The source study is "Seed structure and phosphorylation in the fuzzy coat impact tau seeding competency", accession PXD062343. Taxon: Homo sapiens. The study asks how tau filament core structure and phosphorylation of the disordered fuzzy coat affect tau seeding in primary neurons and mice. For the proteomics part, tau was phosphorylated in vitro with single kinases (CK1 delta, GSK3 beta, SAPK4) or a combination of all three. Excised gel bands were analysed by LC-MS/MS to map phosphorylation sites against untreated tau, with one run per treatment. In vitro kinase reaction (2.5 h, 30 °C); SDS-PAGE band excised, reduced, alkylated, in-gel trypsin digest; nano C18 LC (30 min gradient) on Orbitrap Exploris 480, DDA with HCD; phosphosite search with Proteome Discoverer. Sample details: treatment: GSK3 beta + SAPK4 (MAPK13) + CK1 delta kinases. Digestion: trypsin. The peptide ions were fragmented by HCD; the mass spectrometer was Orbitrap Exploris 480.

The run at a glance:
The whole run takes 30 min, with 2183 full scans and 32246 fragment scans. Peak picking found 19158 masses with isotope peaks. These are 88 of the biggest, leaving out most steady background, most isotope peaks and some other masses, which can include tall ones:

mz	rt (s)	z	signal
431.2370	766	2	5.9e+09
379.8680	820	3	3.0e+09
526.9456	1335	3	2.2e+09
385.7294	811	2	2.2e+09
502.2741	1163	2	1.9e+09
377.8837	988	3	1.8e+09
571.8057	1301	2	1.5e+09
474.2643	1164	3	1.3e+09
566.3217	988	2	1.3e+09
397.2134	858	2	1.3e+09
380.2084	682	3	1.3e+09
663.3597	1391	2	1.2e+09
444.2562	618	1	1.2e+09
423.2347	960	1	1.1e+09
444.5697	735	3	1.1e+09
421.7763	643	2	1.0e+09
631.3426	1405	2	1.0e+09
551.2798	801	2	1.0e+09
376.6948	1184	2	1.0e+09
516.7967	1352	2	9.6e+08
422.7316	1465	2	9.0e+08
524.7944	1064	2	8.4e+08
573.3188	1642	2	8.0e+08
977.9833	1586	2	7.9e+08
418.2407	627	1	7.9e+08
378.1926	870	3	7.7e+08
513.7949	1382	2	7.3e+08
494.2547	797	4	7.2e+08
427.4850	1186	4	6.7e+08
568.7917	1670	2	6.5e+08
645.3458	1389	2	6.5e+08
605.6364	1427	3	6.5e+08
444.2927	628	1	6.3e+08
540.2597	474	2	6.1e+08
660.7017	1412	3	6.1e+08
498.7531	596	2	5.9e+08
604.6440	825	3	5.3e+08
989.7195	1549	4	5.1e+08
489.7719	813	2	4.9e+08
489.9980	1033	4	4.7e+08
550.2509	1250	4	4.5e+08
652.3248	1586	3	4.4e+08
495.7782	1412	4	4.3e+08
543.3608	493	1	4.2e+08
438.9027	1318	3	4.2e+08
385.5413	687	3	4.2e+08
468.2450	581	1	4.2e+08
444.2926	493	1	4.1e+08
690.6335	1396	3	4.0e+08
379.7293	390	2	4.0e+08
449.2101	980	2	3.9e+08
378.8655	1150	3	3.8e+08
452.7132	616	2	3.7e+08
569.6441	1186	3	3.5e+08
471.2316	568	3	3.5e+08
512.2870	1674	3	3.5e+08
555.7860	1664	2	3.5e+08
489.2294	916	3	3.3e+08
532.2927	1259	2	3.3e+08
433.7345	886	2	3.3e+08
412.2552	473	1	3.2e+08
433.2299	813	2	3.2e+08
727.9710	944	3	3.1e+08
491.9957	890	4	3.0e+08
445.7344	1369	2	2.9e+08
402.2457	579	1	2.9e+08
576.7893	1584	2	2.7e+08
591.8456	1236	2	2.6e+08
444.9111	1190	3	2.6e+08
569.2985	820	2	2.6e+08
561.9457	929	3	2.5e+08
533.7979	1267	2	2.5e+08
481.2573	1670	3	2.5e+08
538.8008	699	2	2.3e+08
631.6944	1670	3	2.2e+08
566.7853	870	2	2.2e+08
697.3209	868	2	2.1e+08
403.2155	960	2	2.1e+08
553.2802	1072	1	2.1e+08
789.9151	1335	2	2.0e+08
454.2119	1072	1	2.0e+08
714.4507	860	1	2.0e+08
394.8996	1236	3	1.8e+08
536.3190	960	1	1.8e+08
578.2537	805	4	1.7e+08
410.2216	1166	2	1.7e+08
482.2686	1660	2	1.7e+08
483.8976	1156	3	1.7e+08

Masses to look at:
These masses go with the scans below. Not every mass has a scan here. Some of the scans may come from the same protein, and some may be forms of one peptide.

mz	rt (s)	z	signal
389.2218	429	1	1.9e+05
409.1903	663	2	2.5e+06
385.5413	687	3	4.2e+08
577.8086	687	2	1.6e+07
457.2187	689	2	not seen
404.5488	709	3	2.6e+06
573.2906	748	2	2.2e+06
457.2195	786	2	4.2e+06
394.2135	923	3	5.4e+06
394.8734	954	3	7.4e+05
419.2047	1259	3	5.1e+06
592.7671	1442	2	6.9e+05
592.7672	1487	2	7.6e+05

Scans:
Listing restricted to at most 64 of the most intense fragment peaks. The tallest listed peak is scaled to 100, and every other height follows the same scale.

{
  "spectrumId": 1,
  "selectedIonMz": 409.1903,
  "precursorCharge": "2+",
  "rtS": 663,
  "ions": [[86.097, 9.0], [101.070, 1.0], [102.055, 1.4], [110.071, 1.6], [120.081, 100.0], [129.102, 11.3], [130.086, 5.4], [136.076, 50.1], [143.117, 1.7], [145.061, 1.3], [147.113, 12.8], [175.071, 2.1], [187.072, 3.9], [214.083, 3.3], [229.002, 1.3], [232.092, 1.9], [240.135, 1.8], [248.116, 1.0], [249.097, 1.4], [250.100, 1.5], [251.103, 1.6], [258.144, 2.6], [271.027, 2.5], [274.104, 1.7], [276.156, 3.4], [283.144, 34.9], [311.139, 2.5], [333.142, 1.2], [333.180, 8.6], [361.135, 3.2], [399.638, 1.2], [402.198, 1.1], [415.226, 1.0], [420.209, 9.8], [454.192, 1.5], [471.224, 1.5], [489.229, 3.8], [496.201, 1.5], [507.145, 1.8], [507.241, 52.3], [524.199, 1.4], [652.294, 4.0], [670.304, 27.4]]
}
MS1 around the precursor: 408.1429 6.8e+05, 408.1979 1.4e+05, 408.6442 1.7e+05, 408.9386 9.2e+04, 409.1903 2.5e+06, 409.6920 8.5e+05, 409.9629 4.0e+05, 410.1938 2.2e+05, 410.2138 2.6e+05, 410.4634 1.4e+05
Rank 1: FYSSGEK
How sure: confident
Annotated peaks:
147.113 y1
276.156 y2
333.180 y3
420.209 y4
507.241 y5
670.304 y6
311.139 b2
129.102 y1-H2O
130.086 y1-NH3
258.144 y2-H2O
402.198 y4-H2O
489.229 y5-H2O
652.294 y6-H2O
283.144 a2
145.061 internal SG
175.071 internal SS
187.072 internal GE
214.083 internal SSG-H2O
232.092 internal SSG
251.103 internal YS
274.104 internal SGE
361.135 internal SSGE
102.055 imm. E
120.081 imm. F
136.076 imm. Y

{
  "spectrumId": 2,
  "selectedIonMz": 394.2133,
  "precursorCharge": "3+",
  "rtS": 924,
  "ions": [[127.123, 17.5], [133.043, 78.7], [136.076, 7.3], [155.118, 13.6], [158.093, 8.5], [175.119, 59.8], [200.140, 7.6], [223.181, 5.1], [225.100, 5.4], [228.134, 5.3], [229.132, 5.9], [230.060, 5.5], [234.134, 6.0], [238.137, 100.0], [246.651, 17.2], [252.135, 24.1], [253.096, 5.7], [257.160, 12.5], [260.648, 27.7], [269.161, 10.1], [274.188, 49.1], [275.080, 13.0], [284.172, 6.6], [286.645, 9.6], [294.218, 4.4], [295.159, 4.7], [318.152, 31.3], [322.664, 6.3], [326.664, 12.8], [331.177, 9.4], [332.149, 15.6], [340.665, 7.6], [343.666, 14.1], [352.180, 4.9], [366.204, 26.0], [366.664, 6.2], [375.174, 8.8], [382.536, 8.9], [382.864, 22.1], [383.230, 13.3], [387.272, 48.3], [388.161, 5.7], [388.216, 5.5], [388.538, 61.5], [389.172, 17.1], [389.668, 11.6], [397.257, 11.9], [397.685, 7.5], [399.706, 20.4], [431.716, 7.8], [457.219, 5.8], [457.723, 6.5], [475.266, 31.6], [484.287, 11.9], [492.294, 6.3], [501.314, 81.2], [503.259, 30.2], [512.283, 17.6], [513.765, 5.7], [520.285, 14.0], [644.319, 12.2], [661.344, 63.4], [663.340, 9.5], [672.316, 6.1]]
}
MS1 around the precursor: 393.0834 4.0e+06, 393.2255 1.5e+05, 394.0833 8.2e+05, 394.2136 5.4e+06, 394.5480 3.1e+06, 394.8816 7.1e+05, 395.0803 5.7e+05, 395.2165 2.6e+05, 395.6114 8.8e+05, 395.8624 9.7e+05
Rank 1: (+26.02)-KLDHC(+57.02)NIVR
How sure: probable
Annotated peaks:
175.119 y1
274.188 y2
387.272 y3
501.314 y4
661.344 y5
331.177 y5++
399.706 y6++
457.219 y7++
513.765 y8++
155.118 b1
383.230 b3
520.285 b4
260.648 b4++
340.665 b5++
397.685 b6++
158.093 y1-NH3
257.160 y2-NH3
484.287 y4-NH3
644.319 y5-NH3
322.664 y5-NH3++
366.204 b3-NH3
503.259 b4-NH3
252.135 b4-NH3++
332.149 b5-NH3++
389.172 b6-NH3++
127.123 a1
492.294 a4
388.538 prec-NH3+++
200.140 internal NI-CO
228.134 internal NI
275.080 internal C(+57.02)N
133.043 imm. C(cam)
457.723 y7++ iso1

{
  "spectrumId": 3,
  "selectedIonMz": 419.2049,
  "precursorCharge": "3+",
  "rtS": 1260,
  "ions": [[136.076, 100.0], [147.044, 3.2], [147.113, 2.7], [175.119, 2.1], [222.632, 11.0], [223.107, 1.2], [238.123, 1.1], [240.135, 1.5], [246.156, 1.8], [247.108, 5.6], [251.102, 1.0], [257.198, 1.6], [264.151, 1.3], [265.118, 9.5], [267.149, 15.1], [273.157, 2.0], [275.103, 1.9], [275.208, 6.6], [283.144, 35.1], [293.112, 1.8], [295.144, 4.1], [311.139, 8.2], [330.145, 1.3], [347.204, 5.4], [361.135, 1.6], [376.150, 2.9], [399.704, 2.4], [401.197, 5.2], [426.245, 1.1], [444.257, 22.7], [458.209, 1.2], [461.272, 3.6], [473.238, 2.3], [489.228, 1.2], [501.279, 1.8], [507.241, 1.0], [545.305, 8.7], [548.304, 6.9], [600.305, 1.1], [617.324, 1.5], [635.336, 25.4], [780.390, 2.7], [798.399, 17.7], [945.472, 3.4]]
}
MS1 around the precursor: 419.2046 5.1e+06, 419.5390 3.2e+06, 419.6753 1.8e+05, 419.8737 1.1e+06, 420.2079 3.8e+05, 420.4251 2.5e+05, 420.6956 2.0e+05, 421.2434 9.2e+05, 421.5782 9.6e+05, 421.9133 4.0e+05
Rank 1: YFFYSSGEKK
How sure: confident
Annotated peaks:
147.113 y1
275.208 y2
461.272 y4
548.304 y5
635.336 y6
798.399 y7
399.704 y7++
945.472 y8
473.238 y8++
311.139 b2
458.209 b3
257.198 y2-H2O
617.324 y6-H2O
780.390 y7-H2O
283.144 a2
223.107 internal YS-CO
251.102 internal YS
267.149 internal FF-CO
295.144 internal FF
361.135 internal SSGE
136.076 imm. Y

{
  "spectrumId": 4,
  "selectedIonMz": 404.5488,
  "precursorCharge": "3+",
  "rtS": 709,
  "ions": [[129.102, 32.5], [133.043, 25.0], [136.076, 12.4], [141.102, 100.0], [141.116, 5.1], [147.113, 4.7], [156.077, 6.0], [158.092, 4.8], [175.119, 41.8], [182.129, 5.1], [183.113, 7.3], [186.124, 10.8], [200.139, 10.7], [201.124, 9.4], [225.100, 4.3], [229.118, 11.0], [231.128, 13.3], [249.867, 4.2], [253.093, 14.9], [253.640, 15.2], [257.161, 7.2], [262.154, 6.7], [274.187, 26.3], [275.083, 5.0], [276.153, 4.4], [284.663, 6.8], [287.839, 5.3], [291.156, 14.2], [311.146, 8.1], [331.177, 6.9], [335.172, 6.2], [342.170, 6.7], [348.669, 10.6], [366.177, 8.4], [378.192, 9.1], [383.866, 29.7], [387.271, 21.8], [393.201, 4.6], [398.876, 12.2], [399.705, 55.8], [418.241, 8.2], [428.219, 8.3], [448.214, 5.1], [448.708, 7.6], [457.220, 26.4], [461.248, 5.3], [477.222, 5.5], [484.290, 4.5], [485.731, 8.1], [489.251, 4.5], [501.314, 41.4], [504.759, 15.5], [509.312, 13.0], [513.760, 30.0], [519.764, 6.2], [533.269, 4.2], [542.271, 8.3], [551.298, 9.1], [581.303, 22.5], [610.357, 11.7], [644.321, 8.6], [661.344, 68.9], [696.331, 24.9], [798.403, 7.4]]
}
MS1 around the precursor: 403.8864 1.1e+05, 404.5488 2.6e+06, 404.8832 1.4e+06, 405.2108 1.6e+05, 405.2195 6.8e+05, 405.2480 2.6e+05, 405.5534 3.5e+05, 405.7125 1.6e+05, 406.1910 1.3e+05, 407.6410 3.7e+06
Rank 1: (+57.02)-KLDHC(+57.02)NIVR
How sure: possible
Next best: K(+57.02)LDHC(+57.02)NIVR [unlikely]; KLD(+57.02)HC(+57.02)NIVR [unlikely]
Annotated peaks, taking the likeliest candidate:
175.119 y1
274.187 y2
387.271 y3
501.314 y4
661.344 y5
331.177 y5++
798.403 y6
399.705 y6++
457.220 y7++
513.760 y8++
186.124 b1
551.298 b4
276.153 b4++
158.092 y1-NH3
257.161 y2-NH3
484.290 y4-NH3
644.321 y5-NH3
448.214 y7-H2O++
448.708 y7-NH3++
504.759 y8-H2O++
141.102 b2-H2O++
398.876 prec-NH3+++
201.124 internal LD-CO
225.100 internal DH-CO
229.118 internal LD
253.093 internal DH
275.083 internal C(+57.02)N
366.177 internal LDH
133.043 imm. C(cam)

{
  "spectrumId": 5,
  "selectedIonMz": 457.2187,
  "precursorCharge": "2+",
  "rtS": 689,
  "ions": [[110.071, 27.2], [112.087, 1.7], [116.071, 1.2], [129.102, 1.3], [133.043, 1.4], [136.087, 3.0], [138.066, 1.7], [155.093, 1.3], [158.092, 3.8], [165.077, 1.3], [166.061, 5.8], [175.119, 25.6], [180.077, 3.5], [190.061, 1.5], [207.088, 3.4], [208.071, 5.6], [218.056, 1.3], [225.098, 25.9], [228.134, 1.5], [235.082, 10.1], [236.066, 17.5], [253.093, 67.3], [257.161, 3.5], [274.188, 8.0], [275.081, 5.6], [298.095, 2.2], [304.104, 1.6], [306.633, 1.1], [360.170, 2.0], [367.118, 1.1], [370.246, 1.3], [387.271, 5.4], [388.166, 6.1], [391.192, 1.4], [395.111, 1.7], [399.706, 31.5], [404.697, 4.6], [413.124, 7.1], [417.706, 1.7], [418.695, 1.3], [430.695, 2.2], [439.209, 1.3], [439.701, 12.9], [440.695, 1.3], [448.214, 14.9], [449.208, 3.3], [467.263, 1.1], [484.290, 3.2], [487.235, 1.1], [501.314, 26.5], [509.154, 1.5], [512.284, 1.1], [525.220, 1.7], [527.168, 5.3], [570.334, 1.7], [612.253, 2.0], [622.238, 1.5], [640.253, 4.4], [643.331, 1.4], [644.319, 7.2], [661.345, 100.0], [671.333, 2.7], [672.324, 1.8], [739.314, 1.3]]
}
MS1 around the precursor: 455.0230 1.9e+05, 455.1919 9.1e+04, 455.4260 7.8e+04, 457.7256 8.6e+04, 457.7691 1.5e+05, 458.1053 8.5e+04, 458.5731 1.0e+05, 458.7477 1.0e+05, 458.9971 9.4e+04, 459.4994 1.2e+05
Compared with scan 2, this peptide measures about 267.20 Da lighter. Shared peaks include scan 2's y1, y2, y3, y4, y5 and y6++. Moved by the same mass: that scan's b4 to 253.093 (b2 here).
Rank 1: DHC(+57.02)NIVR
How sure: confident
Annotated peaks:
175.119 y1
274.188 y2
387.271 y3
501.314 y4
661.345 y5
399.706 y6++
253.093 b2
413.124 b3
527.168 b4
640.253 b5
739.314 b6
158.092 y1-NH3
257.161 y2-NH3
370.246 y3-NH3
484.290 y4-NH3
644.319 y5-NH3
391.192 y6-NH3++
235.082 b2-H2O
395.111 b3-H2O
509.154 b4-H2O
622.238 b5-H2O
225.098 a2
612.253 a5
448.214 prec-H2O++
228.134 internal NI
275.081 internal C(+57.02)N
298.095 internal HC(+57.02)
388.166 internal C(+57.02)NI
487.235 internal C(+57.02)NIV
525.220 internal HC(+57.02)NI
110.071 imm. H
112.087 imm. R-NH3
133.043 imm. C(cam)

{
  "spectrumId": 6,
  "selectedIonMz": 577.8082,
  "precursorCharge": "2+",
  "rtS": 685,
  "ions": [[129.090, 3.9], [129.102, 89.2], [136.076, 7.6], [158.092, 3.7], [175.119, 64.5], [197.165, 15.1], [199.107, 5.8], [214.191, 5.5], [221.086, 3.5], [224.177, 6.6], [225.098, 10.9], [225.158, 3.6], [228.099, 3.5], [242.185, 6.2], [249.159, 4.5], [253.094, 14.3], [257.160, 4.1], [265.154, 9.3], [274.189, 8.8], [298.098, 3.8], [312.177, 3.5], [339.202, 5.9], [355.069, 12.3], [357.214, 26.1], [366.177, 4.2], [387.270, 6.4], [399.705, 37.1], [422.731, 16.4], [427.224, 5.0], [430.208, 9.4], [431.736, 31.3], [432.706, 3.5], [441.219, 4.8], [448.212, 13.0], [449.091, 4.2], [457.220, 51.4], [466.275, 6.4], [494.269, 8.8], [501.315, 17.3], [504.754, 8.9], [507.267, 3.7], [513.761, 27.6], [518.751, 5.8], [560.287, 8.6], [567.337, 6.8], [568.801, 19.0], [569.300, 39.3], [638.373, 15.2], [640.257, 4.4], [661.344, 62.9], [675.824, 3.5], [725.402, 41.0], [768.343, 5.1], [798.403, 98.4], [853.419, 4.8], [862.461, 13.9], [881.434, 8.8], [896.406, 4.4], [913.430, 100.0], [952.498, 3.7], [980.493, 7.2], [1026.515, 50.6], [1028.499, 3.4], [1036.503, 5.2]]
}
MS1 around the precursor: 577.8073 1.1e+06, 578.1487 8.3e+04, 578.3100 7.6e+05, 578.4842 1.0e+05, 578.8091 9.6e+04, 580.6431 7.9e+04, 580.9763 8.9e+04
Against scan 2, the neutral mass is about 26.02 Da lighter. The peaks in common include scan 2's y1, y2, y3, y4, y5, y6++, y7++ and y8++. Moved by the same mass: that scan's b3 to 357.214, b4 to 494.269.
Rank 1: KLDHC(+57.02)NIVR
How sure: confident
Annotated peaks:
175.119 y1
274.189 y2
387.270 y3
501.315 y4
661.344 y5
798.403 y6
399.705 y6++
913.430 y7
457.220 y7++
1026.515 y8
513.761 y8++
242.185 b2
357.214 b3
494.269 b4
768.343 b6
881.434 b7
441.219 b7++
980.493 b8
158.092 y1-NH3
257.160 y2-NH3
896.406 y7-NH3
448.212 y7-H2O++
504.754 y8-H2O++
224.177 b2-H2O
225.158 b2-NH3
339.202 b3-H2O
432.706 b7-NH3++
214.191 a2
466.275 a4
952.498 a8
568.801 prec-H2O++
569.300 prec-NH3++
225.098 internal DH-CO
253.094 internal DH
298.098 internal HC(+57.02)
366.177 internal LDH

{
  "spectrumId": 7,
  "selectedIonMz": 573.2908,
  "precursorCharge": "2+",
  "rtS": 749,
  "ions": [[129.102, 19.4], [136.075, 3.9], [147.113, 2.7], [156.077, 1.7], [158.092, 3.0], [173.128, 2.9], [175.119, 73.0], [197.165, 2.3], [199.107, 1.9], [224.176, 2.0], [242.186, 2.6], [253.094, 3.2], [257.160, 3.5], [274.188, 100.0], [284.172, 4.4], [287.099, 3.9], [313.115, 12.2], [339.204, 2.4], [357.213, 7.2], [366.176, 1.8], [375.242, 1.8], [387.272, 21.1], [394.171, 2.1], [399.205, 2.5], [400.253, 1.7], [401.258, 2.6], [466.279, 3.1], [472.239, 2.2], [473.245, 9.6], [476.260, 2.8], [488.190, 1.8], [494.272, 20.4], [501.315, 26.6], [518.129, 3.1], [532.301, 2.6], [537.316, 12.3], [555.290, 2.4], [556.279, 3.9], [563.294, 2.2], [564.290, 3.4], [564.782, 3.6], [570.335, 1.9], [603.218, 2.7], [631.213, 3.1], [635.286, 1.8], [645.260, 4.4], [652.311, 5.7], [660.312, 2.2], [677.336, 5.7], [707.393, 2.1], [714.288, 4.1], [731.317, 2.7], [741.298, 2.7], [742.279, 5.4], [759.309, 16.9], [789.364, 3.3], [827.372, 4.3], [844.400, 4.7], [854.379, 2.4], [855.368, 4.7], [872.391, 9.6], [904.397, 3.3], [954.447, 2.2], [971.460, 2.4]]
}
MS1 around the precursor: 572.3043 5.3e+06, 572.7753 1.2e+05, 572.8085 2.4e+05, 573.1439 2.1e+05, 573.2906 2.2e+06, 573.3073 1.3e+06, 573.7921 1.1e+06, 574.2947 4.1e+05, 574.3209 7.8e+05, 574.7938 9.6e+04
Compared with scan 6, this peptide measures about 9.03 Da lighter. The peaks in common include that scan's b2, b3, b4, y1, y2, y3 and y4. Shifted by that mass: that scan's b6 to 759.309, b7 to 872.391, b8 to 971.460, y5 to 652.311, y6 to 789.364.
Rank 1: KLDHC(+47.98)NIVR
How sure: probable
Annotated peaks:
175.119 y1
274.188 y2
387.272 y3
501.315 y4
652.311 y5
789.364 y6
904.397 y7
242.186 b2
357.213 b3
494.272 b4
645.260 b5
759.309 b6
872.391 b7
971.460 b8
158.092 y1-NH3
257.160 y2-NH3
635.286 y5-NH3
224.176 b2-H2O
339.204 b3-H2O
476.260 b4-H2O
741.298 b6-H2O
742.279 b6-NH3
854.379 b7-H2O
855.368 b7-NH3
466.279 a4
731.317 a6
844.400 a7
564.290 prec-H2O++
564.782 prec-NH3++
253.094 internal DH
366.176 internal LDH
518.129 internal DHC(+47.98)N

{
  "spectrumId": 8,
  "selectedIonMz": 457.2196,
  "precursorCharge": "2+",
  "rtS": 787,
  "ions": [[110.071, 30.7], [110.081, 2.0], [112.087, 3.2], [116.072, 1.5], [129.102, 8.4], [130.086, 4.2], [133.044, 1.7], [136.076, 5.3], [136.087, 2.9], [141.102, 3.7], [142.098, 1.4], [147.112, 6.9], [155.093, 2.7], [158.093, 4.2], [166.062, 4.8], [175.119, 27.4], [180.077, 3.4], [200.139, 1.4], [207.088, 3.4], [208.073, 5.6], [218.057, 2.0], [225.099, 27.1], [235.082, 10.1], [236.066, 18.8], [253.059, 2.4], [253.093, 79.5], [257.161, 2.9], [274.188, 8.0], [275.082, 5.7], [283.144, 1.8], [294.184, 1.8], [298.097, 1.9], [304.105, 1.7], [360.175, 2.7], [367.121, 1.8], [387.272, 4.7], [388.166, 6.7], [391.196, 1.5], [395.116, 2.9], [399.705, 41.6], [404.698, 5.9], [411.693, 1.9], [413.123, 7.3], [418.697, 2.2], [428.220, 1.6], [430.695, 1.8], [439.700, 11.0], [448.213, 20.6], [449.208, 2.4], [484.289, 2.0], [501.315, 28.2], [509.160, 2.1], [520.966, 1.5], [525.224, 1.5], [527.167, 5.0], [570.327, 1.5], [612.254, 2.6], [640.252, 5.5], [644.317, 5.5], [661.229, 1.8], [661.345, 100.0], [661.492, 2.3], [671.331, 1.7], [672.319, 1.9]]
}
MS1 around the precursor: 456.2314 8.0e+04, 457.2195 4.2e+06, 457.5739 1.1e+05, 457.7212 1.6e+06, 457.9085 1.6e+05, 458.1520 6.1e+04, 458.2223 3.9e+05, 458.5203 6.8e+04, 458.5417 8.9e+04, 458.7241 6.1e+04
The same precursor as scan 5, but 2 min later. Recurring here: that scan's b4, b5, y1, y2, y3, y4, y5 and y6++.
Rank 1: DHC(+57.02)NIVR
How sure: confident
Annotated peaks:
175.119 y1
274.188 y2
387.272 y3
501.315 y4
661.345 y5
399.705 y6++
253.093 b2
413.123 b3
527.167 b4
640.252 b5
158.093 y1-NH3
257.161 y2-NH3
484.289 y4-NH3
644.317 y5-NH3
391.196 y6-NH3++
235.082 b2-H2O
395.116 b3-H2O
509.160 b4-H2O
225.099 a2
612.254 a5
448.213 prec-H2O++
275.082 internal C(+57.02)N
298.097 internal HC(+57.02)
388.166 internal C(+57.02)NI
525.224 internal HC(+57.02)NI
110.071 imm. H
112.087 imm. R-NH3
133.044 imm. C(cam)

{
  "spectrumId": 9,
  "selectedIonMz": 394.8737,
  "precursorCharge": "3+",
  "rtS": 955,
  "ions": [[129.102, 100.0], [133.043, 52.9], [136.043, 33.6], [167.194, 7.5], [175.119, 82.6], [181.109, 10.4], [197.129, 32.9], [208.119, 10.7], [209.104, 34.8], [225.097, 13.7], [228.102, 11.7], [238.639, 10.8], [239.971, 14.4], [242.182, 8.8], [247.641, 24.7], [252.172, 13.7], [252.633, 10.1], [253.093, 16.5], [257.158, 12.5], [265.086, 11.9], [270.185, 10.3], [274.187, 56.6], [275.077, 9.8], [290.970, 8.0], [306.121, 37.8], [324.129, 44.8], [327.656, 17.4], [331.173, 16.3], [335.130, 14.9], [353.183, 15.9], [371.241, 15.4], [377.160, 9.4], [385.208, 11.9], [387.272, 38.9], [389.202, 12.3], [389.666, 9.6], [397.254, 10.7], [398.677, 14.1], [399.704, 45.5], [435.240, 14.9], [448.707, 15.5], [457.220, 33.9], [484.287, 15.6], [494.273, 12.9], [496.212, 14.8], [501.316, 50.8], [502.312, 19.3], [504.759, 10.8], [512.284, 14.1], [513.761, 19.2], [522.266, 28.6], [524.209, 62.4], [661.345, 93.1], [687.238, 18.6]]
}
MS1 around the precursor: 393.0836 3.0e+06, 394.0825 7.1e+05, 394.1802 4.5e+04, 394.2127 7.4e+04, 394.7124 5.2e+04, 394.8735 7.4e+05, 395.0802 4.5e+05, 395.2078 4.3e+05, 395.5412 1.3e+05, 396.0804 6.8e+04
Compared with scan 6, this peptide measures about 28.00 Da heavier. The peaks in common include that scan's y1, y2, y3, y4, y5, y6++, y7++ and y8++. Shifted by that mass: that scan's b2 to 270.185, b3 to 385.208, b4 to 522.266.
Rank 1: (+27.99)-KLDHC(+57.02)NIVR
How sure: possible
Next best: K(+27.99)LDHC(+57.02)NIVR [possible]
Annotated peaks, taking the likeliest candidate:
175.119 y1
274.187 y2
387.272 y3
501.316 y4
661.345 y5
331.173 y5++
399.704 y6++
457.220 y7++
513.761 y8++
270.185 b2
385.208 b3
522.266 b4
398.677 b6++
504.759 b8++
257.158 y2-NH3
484.287 y4-NH3
448.707 y7-NH3++
252.172 b2-H2O
252.633 b4-H2O++
389.666 b6-H2O++
129.102 a1
242.182 a2
494.273 a4
389.202 prec-NH3+++
225.097 internal DH-CO
253.093 internal DH
133.043 imm. C(cam)

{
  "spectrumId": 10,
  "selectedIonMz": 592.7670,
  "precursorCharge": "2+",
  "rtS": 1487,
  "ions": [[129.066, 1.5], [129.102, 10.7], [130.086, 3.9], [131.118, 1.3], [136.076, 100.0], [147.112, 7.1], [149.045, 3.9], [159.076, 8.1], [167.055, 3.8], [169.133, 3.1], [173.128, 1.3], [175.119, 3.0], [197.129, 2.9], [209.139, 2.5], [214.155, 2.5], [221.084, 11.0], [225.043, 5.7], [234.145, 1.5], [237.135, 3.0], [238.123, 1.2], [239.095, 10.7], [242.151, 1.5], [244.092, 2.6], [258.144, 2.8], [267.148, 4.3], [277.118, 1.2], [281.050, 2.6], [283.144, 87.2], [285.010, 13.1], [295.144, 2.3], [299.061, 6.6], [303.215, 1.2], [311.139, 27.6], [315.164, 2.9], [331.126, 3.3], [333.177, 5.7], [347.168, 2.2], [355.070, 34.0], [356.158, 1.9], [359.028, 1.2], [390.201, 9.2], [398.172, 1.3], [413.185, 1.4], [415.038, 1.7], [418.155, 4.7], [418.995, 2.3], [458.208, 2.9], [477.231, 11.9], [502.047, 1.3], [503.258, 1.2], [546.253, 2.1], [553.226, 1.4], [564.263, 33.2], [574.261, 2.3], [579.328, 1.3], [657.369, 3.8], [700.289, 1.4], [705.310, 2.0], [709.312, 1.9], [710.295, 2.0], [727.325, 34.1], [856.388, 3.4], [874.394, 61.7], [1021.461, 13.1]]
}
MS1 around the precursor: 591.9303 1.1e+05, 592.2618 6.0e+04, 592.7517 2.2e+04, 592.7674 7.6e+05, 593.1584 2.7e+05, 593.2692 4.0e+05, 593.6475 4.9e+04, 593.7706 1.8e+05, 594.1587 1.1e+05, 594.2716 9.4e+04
Relative to scan 3, this peptide measures about 71.07 Da lighter. Shared peaks include scan 3's b2, b3 and y1. Shifted by that mass: that scan's y4 to 390.201 (y3 here), y5 to 477.231 (y4 here), y6 to 564.263 (y5 here), y7 to 727.325 (y6 here), y8 to 874.394 (y7 here).
Rank 1: YFFYSSGE(+57.02)K
How sure: probable
Annotated peaks:
147.112 y1
333.177 y2
390.201 y3
477.231 y4
564.263 y5
727.325 y6
874.394 y7
1021.461 y8
311.139 b2
458.208 b3
129.102 y1-H2O
130.086 y1-NH3
315.164 y2-H2O
546.253 y5-H2O
709.312 y6-H2O
710.295 y6-NH3
856.388 y7-H2O
283.144 a2
244.092 internal GE(+57.02)
267.148 internal FF-CO
295.144 internal FF
331.126 internal SGE(+57.02)
398.172 internal FYS
418.155 internal SSGE(+57.02)
136.076 imm. Y

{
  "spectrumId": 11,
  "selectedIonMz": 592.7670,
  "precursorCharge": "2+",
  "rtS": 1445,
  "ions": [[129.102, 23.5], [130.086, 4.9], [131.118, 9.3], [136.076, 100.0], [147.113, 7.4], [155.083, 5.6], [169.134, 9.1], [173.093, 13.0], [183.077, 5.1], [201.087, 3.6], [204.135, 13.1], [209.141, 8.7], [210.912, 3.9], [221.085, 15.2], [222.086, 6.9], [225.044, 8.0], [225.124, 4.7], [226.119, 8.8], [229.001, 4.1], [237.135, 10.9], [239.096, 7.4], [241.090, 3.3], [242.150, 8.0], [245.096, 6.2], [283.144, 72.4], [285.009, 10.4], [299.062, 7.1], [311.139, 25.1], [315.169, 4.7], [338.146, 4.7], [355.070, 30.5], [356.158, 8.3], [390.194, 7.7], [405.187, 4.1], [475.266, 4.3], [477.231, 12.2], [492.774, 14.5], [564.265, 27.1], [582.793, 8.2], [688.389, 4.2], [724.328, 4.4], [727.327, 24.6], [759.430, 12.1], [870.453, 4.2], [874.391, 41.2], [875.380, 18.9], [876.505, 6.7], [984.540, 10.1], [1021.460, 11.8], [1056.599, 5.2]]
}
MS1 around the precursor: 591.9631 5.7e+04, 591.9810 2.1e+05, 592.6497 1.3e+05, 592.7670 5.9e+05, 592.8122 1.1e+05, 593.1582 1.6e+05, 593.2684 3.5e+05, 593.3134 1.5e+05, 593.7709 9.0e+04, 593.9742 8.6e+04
Same precursor as scan 10. Recurring here: that scan's b2, y1, y3, y4, y5, y6, y7 and y8.
Rank 1: YFFYSSGE(+57.02)K
How sure: likely
Annotated peaks:
147.113 y1
390.194 y3
477.231 y4
564.265 y5
727.327 y6
874.391 y7
1021.460 y8
311.139 b2
129.102 y1-H2O
130.086 y1-NH3
315.169 y2-H2O
283.144 a2
136.076 imm. Y

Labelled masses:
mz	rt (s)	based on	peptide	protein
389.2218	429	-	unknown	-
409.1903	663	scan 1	FYSSGEK	GSK3B (or a close relative)
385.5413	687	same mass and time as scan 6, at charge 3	KLDHC(+57.02)NIVR	GSK3B (or a close relative)
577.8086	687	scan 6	KLDHC(+57.02)NIVR	GSK3B (or a close relative)
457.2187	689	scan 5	DHC(+57.02)NIVR	GSK3B (or a close relative)
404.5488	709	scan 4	(+57.02)-KLDHC(+57.02)NIVR (site uncertain)	GSK3B (or a close relative)
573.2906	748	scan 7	KLDHC(+47.98)NIVR	GSK3B (or a close relative)
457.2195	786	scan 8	DHC(+57.02)NIVR	GSK3B (or a close relative)
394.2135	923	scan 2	(+26.02)-KLDHC(+57.02)NIVR	GSK3B (or a close relative)
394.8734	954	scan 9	(+27.99)-KLDHC(+57.02)NIVR (site uncertain)	GSK3B (or a close relative)
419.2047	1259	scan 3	YFFYSSGEKK	GSK3B (or a close relative)
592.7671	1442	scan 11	YFFYSSGE(+57.02)K (uncertain)	GSK3B (or a close relative), if the peptide is right
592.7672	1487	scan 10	YFFYSSGE(+57.02)K	GSK3B (or a close relative)

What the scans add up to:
- Scans 1, 2, 3, 4, 5, 6, 7, 8, 9 and 10: 5 peptides of Glycogen synthase kinase-3 beta (GSK3B, P49841). These scans cover residues 103-111 and 114-123 of its 420 residues. Each could also come from a close relative. Scan 11 may belong here too.